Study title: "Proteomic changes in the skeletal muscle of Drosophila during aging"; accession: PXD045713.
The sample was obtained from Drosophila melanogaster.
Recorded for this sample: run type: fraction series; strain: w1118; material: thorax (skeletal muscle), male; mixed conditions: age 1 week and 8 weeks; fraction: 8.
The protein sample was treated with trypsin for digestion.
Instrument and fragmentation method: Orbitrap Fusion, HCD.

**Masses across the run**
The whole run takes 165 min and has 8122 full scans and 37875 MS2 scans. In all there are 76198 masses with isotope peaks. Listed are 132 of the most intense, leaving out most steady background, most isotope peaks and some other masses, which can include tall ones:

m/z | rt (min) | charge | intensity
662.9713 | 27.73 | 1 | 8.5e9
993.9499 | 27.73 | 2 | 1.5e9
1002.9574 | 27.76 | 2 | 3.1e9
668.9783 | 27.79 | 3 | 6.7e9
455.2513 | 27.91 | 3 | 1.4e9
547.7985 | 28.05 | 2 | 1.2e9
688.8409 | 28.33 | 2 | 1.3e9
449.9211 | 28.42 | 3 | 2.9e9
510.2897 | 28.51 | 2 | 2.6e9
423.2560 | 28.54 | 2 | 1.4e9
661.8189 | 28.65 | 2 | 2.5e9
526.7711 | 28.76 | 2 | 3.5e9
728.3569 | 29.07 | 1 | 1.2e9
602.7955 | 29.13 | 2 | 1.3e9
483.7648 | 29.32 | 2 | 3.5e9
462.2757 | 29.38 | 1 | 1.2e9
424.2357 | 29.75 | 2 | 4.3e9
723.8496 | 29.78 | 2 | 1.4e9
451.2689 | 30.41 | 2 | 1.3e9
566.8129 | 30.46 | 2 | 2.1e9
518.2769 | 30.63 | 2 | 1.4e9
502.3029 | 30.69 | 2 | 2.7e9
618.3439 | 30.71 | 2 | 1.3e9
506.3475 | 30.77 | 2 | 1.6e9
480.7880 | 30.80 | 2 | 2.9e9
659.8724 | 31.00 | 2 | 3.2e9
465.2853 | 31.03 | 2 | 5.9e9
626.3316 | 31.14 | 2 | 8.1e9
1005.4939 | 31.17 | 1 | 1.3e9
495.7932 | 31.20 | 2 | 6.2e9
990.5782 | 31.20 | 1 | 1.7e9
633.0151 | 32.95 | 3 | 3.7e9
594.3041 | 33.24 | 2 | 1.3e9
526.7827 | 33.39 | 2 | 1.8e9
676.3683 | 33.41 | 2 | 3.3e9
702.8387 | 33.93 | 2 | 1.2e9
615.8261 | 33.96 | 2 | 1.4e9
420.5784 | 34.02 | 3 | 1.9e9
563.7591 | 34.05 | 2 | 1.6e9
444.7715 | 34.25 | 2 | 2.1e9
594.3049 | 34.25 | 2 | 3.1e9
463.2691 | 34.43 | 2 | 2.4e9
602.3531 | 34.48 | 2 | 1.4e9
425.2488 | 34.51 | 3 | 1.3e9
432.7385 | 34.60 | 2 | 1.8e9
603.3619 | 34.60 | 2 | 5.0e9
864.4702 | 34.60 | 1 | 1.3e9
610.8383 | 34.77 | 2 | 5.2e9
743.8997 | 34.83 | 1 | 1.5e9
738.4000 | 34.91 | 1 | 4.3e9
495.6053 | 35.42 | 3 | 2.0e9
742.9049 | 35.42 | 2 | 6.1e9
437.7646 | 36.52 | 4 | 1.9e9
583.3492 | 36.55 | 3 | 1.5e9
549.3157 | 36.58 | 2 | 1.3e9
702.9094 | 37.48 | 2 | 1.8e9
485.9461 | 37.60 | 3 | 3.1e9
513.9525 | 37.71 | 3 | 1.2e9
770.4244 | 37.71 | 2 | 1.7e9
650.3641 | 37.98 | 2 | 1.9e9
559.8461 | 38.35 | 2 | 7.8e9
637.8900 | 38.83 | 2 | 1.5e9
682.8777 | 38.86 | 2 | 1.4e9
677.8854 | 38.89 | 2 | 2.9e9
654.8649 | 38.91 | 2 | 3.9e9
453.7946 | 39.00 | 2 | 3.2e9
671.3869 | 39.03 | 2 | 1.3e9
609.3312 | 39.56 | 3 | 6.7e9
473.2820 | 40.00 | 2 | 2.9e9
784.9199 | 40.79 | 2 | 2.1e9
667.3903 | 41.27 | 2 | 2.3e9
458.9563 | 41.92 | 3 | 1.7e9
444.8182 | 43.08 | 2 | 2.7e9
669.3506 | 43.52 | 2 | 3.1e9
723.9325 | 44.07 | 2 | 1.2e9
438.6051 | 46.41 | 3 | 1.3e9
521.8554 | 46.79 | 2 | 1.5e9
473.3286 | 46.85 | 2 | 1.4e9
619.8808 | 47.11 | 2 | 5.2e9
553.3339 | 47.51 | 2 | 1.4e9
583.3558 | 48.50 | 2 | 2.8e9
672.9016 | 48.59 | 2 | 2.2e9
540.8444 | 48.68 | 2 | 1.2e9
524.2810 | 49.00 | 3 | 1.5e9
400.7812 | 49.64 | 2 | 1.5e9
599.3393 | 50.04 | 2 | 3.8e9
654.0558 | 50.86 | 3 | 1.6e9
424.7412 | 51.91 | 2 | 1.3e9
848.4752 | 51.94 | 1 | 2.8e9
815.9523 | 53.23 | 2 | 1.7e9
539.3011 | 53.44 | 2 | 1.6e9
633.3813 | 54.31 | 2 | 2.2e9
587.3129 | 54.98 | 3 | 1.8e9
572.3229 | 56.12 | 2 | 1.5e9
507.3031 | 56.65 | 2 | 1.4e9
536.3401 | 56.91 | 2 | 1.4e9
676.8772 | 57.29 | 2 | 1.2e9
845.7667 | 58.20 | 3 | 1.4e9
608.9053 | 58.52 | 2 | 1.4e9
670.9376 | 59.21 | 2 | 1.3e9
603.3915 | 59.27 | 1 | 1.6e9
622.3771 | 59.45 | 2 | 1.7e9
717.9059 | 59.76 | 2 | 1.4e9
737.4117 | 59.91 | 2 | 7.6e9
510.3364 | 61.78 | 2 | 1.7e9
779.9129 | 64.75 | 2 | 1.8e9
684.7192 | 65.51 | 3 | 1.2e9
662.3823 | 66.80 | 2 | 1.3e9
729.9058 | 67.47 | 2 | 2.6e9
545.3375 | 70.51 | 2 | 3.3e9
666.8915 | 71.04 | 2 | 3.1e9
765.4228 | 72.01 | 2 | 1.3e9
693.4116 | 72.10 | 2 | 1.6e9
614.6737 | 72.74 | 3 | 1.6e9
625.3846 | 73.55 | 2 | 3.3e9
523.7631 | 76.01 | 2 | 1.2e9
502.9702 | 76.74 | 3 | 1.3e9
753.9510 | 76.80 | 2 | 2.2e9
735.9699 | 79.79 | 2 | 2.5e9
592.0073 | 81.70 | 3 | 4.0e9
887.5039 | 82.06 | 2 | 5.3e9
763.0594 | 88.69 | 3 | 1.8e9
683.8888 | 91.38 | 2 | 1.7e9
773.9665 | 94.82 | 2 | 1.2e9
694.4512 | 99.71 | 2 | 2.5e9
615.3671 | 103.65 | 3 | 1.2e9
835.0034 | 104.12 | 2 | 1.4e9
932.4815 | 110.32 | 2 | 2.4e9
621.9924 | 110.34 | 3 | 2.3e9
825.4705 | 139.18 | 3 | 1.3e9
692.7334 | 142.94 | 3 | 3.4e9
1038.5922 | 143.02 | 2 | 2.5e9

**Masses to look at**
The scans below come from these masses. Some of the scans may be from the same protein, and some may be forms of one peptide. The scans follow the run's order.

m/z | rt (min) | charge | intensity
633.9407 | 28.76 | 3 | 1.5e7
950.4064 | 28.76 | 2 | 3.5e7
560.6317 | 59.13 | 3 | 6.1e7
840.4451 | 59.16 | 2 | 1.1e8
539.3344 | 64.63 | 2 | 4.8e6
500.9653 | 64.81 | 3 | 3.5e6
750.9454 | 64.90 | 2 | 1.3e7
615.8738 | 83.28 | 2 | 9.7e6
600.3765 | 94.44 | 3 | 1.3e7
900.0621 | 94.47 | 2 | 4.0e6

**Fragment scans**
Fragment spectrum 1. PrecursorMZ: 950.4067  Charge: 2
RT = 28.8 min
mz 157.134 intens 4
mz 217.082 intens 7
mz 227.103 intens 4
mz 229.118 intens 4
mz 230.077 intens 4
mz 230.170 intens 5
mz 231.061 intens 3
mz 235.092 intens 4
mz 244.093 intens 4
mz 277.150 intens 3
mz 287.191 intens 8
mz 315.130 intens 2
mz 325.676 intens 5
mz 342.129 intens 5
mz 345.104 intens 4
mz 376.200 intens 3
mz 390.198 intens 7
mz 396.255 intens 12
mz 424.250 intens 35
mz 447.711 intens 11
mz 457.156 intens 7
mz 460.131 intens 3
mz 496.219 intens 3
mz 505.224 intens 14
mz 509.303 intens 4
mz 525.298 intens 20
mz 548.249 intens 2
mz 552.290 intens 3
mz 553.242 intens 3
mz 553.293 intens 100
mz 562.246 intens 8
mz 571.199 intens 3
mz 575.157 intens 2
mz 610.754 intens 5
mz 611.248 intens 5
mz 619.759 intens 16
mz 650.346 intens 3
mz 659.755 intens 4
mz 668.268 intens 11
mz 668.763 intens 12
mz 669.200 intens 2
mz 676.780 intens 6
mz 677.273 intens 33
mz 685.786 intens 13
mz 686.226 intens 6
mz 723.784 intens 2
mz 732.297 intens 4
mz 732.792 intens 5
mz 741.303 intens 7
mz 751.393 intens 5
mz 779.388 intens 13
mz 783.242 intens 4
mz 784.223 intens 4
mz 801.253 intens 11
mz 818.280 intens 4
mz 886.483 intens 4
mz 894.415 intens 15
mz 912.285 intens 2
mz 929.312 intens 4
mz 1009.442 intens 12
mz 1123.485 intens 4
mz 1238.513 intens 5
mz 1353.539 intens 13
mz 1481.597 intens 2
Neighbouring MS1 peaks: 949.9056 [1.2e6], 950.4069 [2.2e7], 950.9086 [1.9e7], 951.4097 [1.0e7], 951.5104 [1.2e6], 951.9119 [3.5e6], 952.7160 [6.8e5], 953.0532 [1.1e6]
What it could be:
1. [+229.1629]-GHEPEDDNDDQAIDT - secure, 99%
Protein: LD42063p (Dmel\CG1636, Q9W3G7)
Peak labels: 217.08 is y2-18, 227.10 is internal EP, 229.12 is internal ID, 230.08 is internal DN, 230.17 is tag ion, 231.06 is internal DD, 235.09 is y2, 244.09 is internal DQ, 287.19 is b1, 315.13 is internal DQA, 342.13 is internal PED, 345.10 is internal DDN, 396.26 is a2, 424.25 is b2, 457.16 is internal PEDD, 460.13 is internal DDND, 496.22 is b7-18^2, 505.22 is b7^2, 525.30 is a3, 553.24 is b8-18^2, 553.29 is b3, 562.25 is b8^2, 571.20 is internal PEDDN, 610.75 is b9-18^2, 611.25 is b9-17^2, 619.76 is b9^2, 650.35 is b4, 668.27 is b10-18^2, 668.76 is b10-17^2, 677.27 is b10^2, 686.23 is internal PEDDND, 732.30 is b11-18^2, 732.79 is b11-17^2, 741.30 is b11^2, 751.39 is a5, 779.39 is b5, 894.42 is b6, 1009.44 is b7, 1123.49 is b8, 1238.51 is b9, 1353.54 is b10, 1481.60 is b11

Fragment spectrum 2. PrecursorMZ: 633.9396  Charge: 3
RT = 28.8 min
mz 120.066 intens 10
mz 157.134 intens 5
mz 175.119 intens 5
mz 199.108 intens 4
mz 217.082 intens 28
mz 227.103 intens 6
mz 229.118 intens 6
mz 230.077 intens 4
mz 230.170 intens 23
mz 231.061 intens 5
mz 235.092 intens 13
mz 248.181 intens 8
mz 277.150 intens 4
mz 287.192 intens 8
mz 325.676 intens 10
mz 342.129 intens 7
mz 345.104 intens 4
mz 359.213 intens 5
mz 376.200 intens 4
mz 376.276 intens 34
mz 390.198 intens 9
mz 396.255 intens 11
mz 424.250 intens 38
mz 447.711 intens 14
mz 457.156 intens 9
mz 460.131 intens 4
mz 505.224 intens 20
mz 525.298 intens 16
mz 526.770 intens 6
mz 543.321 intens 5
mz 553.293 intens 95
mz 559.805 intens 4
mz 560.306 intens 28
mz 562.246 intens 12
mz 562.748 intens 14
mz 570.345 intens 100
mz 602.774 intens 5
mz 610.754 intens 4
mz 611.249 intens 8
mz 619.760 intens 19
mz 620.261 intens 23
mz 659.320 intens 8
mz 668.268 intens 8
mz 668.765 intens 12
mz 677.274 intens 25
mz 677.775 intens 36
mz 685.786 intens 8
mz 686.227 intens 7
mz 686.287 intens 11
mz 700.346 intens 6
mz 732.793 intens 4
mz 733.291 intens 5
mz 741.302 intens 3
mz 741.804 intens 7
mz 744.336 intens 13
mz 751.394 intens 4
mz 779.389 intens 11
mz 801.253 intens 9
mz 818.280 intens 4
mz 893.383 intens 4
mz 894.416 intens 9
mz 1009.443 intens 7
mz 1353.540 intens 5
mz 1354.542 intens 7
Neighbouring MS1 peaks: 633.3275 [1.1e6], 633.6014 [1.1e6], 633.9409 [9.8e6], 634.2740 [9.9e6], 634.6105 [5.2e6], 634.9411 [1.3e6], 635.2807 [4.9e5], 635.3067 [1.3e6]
Same neutral mass as scan 1, in a different charge state and at about the same time. The peaks in common include scan 1's b7, b7^2, b8^2, b9^2, b10, b10^2, b11^2 and y2.
What it could be:
1. [+229.1629]-GHEPEDDNDDQAIDT - secure, 99%
Protein: LD42063p (Dmel\CG1636, Q9W3G7)
Peak labels: 120.07 is y1, 199.11 is internal EP-28, 217.08 is y2-18, 227.10 is internal EP, 229.12 is internal ID, 230.08 is internal DN, 230.17 is tag ion, 231.06 is internal DD, 235.09 is y2, 277.15 is b3^2, 287.19 is b1, 325.68 is b4^2, 342.13 is internal PED, 345.10 is internal DDN, 390.20 is b5^2, 396.26 is a2, 424.25 is b2, 447.71 is b6^2, 457.16 is internal PEDD, 460.13 is internal DDND, 505.22 is b7^2, 525.30 is a3, 553.29 is b3, 562.25 is b8^2, 562.75 is b8^2 iso1, 610.75 is b9-18^2, 611.25 is b9-17^2, 619.76 is b9^2, 620.26 is b9^2 iso1, 668.27 is b10-18^2, 668.77 is b10-17^2, 677.27 is b10^2, 677.78 is b10^2 iso1, 686.23 is internal PEDDND, 732.79 is b11-17^2, 733.29 is b11-17^2 iso1, 741.30 is b11^2, 751.39 is a5, 779.39 is b5, 894.42 is b6, 1009.44 is b7, 1353.54 is b10, 1354.54 is b10 iso1

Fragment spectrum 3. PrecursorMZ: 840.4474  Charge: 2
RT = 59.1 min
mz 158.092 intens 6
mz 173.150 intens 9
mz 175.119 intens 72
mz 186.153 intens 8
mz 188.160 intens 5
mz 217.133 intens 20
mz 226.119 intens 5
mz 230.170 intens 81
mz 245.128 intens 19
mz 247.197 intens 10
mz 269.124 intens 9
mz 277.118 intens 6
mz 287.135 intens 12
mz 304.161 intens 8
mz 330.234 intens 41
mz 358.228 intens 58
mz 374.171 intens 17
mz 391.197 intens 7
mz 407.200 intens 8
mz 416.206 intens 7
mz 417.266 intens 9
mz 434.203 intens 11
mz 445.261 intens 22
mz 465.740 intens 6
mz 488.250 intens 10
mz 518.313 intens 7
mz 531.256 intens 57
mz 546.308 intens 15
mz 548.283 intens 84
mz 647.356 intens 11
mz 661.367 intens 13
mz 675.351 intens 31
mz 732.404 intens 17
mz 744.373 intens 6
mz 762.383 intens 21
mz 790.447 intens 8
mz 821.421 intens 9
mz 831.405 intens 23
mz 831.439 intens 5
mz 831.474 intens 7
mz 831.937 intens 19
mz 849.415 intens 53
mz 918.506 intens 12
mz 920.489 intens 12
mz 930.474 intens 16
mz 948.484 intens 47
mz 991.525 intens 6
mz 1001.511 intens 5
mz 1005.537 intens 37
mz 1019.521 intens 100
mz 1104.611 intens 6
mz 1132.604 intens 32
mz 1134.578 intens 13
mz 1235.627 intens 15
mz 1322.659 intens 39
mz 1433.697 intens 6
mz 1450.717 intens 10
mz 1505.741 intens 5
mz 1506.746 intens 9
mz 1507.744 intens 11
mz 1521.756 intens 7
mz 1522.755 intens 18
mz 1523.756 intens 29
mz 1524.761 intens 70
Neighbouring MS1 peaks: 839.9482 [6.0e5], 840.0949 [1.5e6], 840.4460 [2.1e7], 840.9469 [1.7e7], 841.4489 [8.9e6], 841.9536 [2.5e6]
What it could be:
1. [+229.1629]-QSTESSVAIPFER - secure, 99%
Protein: tyrosinase (Q27598)
Peak labels: 158.09 is y1-17, 175.12 is y1, 217.13 is internal PF-28, 230.17 is tag ion, 245.13 is internal PF, 277.12 is internal FE, 287.14 is y2-17, 304.16 is y2, 330.23 is a1, 358.23 is b1, 374.17 is internal PFE, 417.27 is a2, 434.20 is y3-17, 445.26 is b2, 518.31 is a3, 531.26 is y4-17, 546.31 is b3, 548.28 is y4, 647.36 is a4, 661.37 is y5, 675.35 is b4, 732.40 is y6, 744.37 is b5-18, 762.38 is b5, 821.42 is a6, 831.41 is b6-18, 831.44 is prec-18^2, 831.47 is y7, 831.94 is prec-17^2, 849.42 is b6, 918.51 is y8, 920.49 is a7, 930.47 is b7-18, 948.48 is b7, 991.53 is a8, 1001.51 is b8-18, 1005.54 is y9, 1019.52 is b8, 1104.61 is a9, 1132.60 is b9, 1134.58 is y10, 1235.63 is y11, 1322.66 is y12

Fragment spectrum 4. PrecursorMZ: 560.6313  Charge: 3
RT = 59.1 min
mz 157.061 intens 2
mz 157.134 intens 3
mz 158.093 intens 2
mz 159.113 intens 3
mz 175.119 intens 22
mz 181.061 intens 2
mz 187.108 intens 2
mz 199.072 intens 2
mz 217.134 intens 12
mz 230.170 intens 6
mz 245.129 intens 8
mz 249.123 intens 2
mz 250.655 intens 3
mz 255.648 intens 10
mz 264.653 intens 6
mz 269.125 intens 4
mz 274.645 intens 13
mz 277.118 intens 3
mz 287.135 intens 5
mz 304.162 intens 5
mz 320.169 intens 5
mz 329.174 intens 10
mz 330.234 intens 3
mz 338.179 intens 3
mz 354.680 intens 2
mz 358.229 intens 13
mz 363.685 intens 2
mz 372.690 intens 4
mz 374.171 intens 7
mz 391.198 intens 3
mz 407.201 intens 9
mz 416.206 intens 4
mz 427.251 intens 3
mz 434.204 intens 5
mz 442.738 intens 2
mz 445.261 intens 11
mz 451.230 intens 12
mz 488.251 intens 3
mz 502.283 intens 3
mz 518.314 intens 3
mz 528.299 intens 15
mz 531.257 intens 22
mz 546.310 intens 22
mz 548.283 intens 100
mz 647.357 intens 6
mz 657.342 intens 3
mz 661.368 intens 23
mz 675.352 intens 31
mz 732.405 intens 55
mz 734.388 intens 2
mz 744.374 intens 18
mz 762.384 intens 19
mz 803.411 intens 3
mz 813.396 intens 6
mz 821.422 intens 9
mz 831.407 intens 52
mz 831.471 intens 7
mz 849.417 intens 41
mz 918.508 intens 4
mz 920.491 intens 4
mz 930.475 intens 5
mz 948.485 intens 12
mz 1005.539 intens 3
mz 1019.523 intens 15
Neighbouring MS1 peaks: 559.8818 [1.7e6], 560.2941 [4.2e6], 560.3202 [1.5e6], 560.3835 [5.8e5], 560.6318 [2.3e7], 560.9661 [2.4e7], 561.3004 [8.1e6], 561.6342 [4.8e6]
Same neutral mass as scan 3, at another charge and at about the same time. Shared peaks include that scan's y1, y2, y4, y5, y6, y7, y8 and y9.
What it could be:
1. [+229.1629]-QSTESSVAIPFER - secure, 99%
Protein: tyrosinase (Q27598)
Peak labels: 158.09 is y1-17, 159.11 is internal SV-28, 175.12 is y1, 187.11 is internal SV, 217.13 is internal PF-28, 230.17 is tag ion, 245.13 is internal PF, 249.12 is internal FE-28, 274.65 is y4^2, 277.12 is internal FE, 287.14 is y2-17, 304.16 is y2, 330.23 is a1, 358.23 is b1, 374.17 is internal PFE, 427.25 is b2-18, 434.20 is y3-17, 445.26 is b2, 451.23 is y3, 518.31 is a3, 528.30 is b3-18, 531.26 is y4-17, 546.31 is b3, 548.28 is y4, 647.36 is a4, 657.34 is b4-18, 661.37 is y5, 675.35 is b4, 732.41 is y6, 734.39 is a5, 744.37 is b5-18, 762.38 is b5, 821.42 is a6, 831.41 is b6-18, 831.47 is y7, 849.42 is b6, 918.51 is y8, 920.49 is a7, 930.48 is b7-18, 948.49 is b7, 1005.54 is y9, 1019.52 is b8

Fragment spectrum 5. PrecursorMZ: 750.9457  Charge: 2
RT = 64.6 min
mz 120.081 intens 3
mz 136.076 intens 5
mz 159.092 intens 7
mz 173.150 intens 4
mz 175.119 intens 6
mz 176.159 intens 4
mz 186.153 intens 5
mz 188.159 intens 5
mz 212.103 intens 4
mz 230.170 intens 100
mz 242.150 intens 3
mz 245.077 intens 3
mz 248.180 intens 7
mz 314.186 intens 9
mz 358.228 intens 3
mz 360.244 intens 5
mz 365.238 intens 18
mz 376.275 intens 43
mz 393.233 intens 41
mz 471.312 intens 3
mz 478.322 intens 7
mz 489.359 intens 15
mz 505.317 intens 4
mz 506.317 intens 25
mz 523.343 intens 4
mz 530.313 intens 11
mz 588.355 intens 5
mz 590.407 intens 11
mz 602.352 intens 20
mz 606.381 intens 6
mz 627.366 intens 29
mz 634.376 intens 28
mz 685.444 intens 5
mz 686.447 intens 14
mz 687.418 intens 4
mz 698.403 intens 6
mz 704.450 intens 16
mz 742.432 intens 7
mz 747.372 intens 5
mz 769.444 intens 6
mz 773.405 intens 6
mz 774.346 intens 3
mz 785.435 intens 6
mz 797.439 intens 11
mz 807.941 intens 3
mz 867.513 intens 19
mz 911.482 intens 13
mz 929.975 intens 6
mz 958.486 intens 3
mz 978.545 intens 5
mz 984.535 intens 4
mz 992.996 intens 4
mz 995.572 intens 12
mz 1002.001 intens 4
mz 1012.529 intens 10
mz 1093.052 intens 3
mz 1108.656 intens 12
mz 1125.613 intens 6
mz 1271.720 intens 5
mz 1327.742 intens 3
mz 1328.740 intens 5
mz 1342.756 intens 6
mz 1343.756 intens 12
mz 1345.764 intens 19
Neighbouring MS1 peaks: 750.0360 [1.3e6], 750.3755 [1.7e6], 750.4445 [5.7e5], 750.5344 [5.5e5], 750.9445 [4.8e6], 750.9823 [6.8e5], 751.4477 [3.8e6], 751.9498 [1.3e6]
What it could be:
1. [+229.1629]-YLQYNTLK[+229.1629] - secure, 99%
Protein: trypsin (Dmel\CG1304, Q9VRD1)
Peak labels: 136.08 is imm Y, 230.17 is tag ion, 242.15 is internal LQ, 365.24 is a1, 376.28 is y1, 393.23 is b1, 478.32 is a2, 489.36 is y2, 506.32 is b2, 590.41 is y3, 606.38 is a3, 634.38 is b3, 687.42 is y4-17, 704.45 is y4, 742.43 is prec-17^2, 769.44 is a4, 797.44 is b4, 867.51 is y5, 911.48 is b5, 978.55 is y6-17, 984.54 is a6, 995.57 is y6, 1012.53 is b6, 1108.66 is y7, 1125.61 is b7

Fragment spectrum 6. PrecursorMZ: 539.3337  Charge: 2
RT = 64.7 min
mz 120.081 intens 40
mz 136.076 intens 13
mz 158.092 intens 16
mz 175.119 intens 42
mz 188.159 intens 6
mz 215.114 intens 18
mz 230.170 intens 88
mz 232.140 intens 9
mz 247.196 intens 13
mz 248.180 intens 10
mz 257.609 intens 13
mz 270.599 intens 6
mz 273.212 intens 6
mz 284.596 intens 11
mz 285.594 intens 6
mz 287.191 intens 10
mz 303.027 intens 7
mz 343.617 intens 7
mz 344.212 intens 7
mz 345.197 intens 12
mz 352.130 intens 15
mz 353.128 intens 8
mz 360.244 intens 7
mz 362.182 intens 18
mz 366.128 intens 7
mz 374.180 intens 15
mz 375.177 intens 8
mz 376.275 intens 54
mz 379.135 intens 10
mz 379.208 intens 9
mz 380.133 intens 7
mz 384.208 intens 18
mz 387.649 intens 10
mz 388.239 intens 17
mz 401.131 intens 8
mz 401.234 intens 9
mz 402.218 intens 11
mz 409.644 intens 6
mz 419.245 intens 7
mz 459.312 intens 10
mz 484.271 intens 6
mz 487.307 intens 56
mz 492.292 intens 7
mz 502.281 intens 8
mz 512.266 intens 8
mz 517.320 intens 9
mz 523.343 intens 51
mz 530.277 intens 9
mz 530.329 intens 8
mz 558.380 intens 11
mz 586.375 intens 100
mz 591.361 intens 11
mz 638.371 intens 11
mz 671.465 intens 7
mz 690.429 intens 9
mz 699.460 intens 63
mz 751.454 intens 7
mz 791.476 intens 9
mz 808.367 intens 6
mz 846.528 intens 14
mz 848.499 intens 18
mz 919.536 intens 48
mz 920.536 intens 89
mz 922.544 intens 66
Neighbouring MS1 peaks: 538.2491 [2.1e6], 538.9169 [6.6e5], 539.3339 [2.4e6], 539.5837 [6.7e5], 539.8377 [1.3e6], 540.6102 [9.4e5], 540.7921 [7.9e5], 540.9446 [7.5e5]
What it could be:
1. [+229.1629]-GTVVLFGR - secure, 99%
Protein: RH09039p (Dmel\CG14591, Q7JRB2)
Peak labels: 120.08 is imm F, 158.09 is y1-17, 175.12 is y1, 215.11 is y2-17, 230.17 is tag ion, 232.14 is y2, 287.19 is b1, 360.24 is a2, 362.18 is y3-17, 379.21 is y3, 388.24 is b2, 459.31 is a3, 487.31 is b3, 492.29 is y4, 530.33 is prec-18^2, 558.38 is a4, 586.38 is b4, 591.36 is y5, 671.47 is a5, 690.43 is y6, 699.46 is b5, 791.48 is y7, 846.53 is b6

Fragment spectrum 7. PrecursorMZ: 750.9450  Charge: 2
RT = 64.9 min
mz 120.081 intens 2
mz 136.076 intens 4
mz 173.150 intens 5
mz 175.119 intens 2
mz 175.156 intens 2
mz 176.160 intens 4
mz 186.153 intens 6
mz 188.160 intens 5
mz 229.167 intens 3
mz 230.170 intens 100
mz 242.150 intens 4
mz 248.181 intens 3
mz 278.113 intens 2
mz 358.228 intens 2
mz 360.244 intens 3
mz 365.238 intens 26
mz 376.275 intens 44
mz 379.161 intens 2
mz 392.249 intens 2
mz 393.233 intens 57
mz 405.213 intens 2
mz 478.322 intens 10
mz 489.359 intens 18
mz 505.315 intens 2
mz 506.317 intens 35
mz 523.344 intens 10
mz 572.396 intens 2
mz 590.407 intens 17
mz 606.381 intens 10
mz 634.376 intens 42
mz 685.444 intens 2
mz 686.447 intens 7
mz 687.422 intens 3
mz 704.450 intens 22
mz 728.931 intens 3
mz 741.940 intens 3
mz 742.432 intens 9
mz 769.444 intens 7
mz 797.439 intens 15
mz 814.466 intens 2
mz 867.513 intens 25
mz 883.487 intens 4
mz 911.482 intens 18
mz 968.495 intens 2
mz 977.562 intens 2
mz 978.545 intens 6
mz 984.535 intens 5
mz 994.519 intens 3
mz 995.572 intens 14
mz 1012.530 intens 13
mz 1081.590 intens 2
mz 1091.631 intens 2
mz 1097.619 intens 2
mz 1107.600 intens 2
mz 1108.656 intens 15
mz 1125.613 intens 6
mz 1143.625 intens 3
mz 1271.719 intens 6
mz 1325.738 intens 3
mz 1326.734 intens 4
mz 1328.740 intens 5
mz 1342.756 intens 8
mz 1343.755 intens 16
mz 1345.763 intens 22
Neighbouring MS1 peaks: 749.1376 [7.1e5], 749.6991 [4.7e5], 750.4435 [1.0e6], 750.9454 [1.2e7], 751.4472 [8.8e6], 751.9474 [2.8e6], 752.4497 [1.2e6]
Same precursor as scan 5 and at about the same time. Shared peaks include that scan's b7, y1, y2, y3, y4, y5, y6 and y7.
What it could be:
1. [+229.1629]-YLQYNTLK[+229.1629] - secure, 99%
Protein: trypsin (Dmel\CG1304, Q9VRD1)
Peak labels: 136.08 is imm Y, 230.17 is tag ion, 242.15 is internal LQ, 278.11 is internal YN, 365.24 is a1, 376.28 is y1, 379.16 is internal YNT, 393.23 is b1, 405.21 is internal LQY, 478.32 is a2, 489.36 is y2, 506.32 is b2, 572.40 is y3-18, 590.41 is y3, 606.38 is a3, 634.38 is b3, 687.42 is y4-17, 704.45 is y4, 741.94 is prec-18^2, 742.43 is prec-17^2, 769.44 is a4, 797.44 is b4, 867.51 is y5, 883.49 is a5, 911.48 is b5, 977.56 is y6-18, 978.55 is y6-17, 984.54 is a6, 994.52 is b6-18, 995.57 is y6, 1012.53 is b6, 1091.63 is y7-17, 1097.62 is a7, 1107.60 is b7-18, 1108.66 is y7, 1125.61 is b7

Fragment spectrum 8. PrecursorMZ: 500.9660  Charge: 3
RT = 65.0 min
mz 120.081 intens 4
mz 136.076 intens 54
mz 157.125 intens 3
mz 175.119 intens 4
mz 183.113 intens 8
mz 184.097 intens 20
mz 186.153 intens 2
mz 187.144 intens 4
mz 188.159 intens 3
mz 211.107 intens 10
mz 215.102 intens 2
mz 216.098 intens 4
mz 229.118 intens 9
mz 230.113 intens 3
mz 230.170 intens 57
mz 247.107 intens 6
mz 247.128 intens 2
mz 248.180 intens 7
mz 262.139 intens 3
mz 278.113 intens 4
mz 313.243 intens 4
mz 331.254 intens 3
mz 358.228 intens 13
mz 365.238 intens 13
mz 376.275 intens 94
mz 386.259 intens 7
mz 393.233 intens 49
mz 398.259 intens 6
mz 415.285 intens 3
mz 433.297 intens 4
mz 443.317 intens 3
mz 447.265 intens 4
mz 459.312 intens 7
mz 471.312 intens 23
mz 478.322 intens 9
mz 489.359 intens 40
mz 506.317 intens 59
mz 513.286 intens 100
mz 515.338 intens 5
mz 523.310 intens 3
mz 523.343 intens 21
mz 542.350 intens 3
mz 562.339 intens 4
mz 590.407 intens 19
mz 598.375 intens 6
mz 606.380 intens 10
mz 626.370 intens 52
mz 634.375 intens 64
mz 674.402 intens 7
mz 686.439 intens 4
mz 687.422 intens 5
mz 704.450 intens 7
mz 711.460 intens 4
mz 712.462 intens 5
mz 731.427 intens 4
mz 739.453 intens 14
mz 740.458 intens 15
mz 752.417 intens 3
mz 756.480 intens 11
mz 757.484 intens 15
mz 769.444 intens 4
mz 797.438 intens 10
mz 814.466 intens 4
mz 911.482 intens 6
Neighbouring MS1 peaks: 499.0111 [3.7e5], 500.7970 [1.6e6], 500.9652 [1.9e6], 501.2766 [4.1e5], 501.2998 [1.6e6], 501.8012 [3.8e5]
Same neutral mass as scan 5, at another charge and at about the same time. Shared peaks include scan 5's b2, b3, b4, b5, y1, y2, y3 and y4.
What it could be:
1. [+229.1629]-YLQYNTLK[+229.1629] - secure, 99%
Protein: trypsin (Dmel\CG1304, Q9VRD1)
Peak labels: 136.08 is imm Y, 216.10 is internal NT, 230.17 is tag ion, 278.11 is internal YN, 365.24 is a1, 376.28 is y1, 393.23 is b1, 478.32 is a2, 489.36 is y2, 506.32 is b2, 590.41 is y3, 606.38 is a3, 634.38 is b3, 686.44 is y4-18, 687.42 is y4-17, 704.45 is y4, 769.44 is a4, 797.44 is b4, 911.48 is b5

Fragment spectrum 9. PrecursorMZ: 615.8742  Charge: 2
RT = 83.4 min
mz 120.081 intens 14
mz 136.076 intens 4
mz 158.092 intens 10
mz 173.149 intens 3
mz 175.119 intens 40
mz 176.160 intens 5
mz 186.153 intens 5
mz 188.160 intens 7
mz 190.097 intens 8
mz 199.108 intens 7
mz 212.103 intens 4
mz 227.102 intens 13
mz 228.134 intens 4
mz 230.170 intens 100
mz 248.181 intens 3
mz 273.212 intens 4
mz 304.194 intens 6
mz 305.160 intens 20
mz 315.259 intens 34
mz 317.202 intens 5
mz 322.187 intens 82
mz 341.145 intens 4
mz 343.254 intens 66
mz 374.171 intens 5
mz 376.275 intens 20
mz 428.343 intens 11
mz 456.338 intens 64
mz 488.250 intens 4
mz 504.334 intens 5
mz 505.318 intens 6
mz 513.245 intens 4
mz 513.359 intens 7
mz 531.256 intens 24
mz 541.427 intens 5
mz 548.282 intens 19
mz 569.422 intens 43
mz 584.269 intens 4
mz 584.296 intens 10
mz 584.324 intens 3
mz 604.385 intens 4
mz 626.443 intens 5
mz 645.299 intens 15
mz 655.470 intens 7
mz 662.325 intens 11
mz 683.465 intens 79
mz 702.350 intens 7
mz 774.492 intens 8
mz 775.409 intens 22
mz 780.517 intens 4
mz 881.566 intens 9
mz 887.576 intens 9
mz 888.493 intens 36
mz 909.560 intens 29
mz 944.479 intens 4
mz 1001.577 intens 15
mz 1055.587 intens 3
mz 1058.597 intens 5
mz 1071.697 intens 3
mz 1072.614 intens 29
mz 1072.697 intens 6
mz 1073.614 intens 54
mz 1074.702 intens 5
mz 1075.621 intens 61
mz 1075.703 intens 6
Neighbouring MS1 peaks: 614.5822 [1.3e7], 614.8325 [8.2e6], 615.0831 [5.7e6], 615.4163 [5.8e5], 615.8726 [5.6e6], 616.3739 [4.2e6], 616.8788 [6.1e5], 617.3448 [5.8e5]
What it could be:
1. [+229.1629]-LIINPEFR - secure, 99%
Protein: MIP04818p (CG14786-RA, C3KGM3)
Peak labels: 120.08 is imm F, 158.09 is y1-17, 175.12 is y1, 199.11 is internal PE-28, 212.10 is internal NP, 227.10 is internal PE, 228.13 is internal IN, 230.17 is tag ion, 305.16 is y2-17, 315.26 is a1, 322.19 is y2, 341.15 is internal NPE, 343.25 is b1, 374.17 is internal PEF, 428.34 is a2, 456.34 is b2, 531.26 is y4-17, 541.43 is a3, 548.28 is y4, 569.42 is b3, 645.30 is y5-17, 655.47 is a4, 662.33 is y5, 683.47 is b4, 775.41 is y6, 780.52 is b5, 881.57 is a6, 888.49 is y7, 909.56 is b6

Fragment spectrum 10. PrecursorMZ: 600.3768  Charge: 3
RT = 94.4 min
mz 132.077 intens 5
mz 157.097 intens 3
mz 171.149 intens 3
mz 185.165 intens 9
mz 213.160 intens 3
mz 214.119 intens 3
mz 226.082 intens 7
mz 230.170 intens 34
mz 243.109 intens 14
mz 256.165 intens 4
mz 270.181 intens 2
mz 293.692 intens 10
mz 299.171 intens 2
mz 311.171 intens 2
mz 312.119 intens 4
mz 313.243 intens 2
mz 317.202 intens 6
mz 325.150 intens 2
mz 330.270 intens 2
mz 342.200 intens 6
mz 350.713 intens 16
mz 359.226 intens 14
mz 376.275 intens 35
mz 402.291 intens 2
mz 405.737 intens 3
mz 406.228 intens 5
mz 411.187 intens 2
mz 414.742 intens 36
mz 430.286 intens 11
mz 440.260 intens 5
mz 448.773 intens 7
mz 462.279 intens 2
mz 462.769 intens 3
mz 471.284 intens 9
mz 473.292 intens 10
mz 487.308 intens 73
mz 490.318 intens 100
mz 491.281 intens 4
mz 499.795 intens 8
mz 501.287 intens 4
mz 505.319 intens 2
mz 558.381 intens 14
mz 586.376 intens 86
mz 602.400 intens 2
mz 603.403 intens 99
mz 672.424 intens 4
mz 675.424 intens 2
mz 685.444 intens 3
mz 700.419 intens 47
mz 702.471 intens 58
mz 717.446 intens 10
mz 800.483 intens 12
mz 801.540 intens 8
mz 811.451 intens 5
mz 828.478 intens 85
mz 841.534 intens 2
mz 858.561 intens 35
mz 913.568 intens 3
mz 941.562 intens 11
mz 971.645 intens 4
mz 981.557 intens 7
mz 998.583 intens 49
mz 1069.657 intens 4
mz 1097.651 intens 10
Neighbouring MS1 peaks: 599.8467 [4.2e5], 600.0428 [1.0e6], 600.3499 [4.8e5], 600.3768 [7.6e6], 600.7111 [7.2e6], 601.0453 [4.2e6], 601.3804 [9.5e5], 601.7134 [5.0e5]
What it could be:
1. [+229.1629]-SLGVNQLGVVINK[+229.1629] - secure, 99%
Protein: Protein HBS1 (HBS1, Q9W074)
Peak labels: 157.10 is internal GV, 185.17 is internal VI-28, 213.16 is internal VI, 214.12 is internal VN, 230.17 is tag ion, 243.11 is internal NQ, 256.17 is internal GVV, 270.18 is internal LGV, 293.69 is y3-17^2, 299.17 is internal QLG, 317.20 is b1, 376.28 is y1, 402.29 is a2, 430.29 is b2, 473.29 is y2-17, 487.31 is b3, 490.32 is y2, 558.38 is a4, 586.38 is b4, 603.40 is y3, 672.42 is a5, 685.44 is y4-17, 700.42 is b5, 702.47 is y4, 800.48 is a6, 801.54 is y5, 811.45 is b6-17, 828.48 is b6, 841.53 is y6-17, 858.56 is y6, 913.57 is a7, 941.56 is b7, 971.65 is y7, 981.56 is b8-17, 998.58 is b8, 1069.66 is a9, 1097.65 is b9

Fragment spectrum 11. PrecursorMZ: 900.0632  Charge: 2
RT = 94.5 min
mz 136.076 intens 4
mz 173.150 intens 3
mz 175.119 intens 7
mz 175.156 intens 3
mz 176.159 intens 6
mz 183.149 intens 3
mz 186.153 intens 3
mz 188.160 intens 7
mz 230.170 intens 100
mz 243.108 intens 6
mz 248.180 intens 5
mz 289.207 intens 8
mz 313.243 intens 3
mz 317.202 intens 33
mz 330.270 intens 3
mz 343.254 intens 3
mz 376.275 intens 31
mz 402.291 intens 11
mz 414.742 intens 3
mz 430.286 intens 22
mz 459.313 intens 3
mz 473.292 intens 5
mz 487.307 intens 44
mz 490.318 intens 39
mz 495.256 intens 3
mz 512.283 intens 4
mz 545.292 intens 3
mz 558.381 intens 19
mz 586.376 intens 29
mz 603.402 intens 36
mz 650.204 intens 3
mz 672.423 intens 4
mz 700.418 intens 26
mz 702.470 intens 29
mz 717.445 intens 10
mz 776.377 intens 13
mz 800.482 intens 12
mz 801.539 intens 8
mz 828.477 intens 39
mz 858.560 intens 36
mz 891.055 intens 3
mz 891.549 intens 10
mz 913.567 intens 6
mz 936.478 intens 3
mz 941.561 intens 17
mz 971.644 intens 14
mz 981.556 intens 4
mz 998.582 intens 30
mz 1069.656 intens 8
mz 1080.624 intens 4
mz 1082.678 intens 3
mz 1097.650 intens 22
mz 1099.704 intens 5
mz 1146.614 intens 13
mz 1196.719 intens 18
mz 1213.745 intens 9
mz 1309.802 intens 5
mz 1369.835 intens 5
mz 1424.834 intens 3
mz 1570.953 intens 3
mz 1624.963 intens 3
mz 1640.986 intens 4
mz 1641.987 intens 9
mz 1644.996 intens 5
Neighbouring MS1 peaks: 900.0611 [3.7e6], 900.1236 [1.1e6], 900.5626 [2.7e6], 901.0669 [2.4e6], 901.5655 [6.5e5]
The same neutral mass as scan 10, in a different charge state and at about the same time. Shared peaks include scan 10's b9, y1, y2, y3, y4, y5, y6 and y7.
What it could be:
1. [+229.1629]-SLGVNQLGVVINK[+229.1629] - secure, 99%
Protein: Protein HBS1 (HBS1, Q9W074)
Peak labels: 230.17 is tag ion, 243.11 is internal NQ, 289.21 is a1, 317.20 is b1, 376.28 is y1, 402.29 is a2, 430.29 is b2, 459.31 is a3, 473.29 is y2-17, 487.31 is b3, 490.32 is y2, 558.38 is a4, 586.38 is b4, 603.40 is y3, 672.42 is a5, 700.42 is b5, 702.47 is y4, 800.48 is a6, 801.54 is y5, 828.48 is b6, 858.56 is y6, 891.06 is prec-18^2, 891.55 is prec-17^2, 913.57 is a7, 941.56 is b7, 971.64 is y7, 981.56 is b8-17, 998.58 is b8, 1069.66 is a9, 1080.62 is b9-17, 1082.68 is y8-17, 1097.65 is b9, 1099.70 is y8, 1196.72 is b10, 1213.75 is y9, 1309.80 is b11, 1369.84 is y11

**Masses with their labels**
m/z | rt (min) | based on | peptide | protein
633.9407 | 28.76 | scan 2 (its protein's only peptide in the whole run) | [+229.1629]-GHEPEDDNDDQAIDT | LD42063p (Q9W3G7) (rests on one peptide)
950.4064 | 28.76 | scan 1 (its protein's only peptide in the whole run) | [+229.1629]-GHEPEDDNDDQAIDT | LD42063p (Q9W3G7) (rests on one peptide)
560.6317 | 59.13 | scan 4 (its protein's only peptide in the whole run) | [+229.1629]-QSTESSVAIPFER | tyrosinase (Q27598) (rests on one peptide)
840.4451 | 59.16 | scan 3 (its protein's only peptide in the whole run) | [+229.1629]-QSTESSVAIPFER | tyrosinase (Q27598) (rests on one peptide)
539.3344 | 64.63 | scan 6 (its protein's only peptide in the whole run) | [+229.1629]-GTVVLFGR | RH09039p (Q7JRB2) (rests on one peptide)
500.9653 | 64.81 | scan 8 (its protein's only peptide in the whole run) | [+229.1629]-YLQYNTLK[+229.1629] | trypsin (Q9VRD1) (rests on one peptide)
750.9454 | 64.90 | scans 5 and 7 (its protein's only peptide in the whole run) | [+229.1629]-YLQYNTLK[+229.1629] | trypsin (Q9VRD1) (rests on one peptide)
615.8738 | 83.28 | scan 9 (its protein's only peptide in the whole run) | [+229.1629]-LIINPEFR | MIP04818p (C3KGM3) (rests on one peptide)
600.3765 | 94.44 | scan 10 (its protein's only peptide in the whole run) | [+229.1629]-SLGVNQLGVVINK[+229.1629] | HBS1 (rests on one peptide)
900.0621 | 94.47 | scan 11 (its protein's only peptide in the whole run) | [+229.1629]-SLGVNQLGVVINK[+229.1629] | HBS1 (rests on one peptide)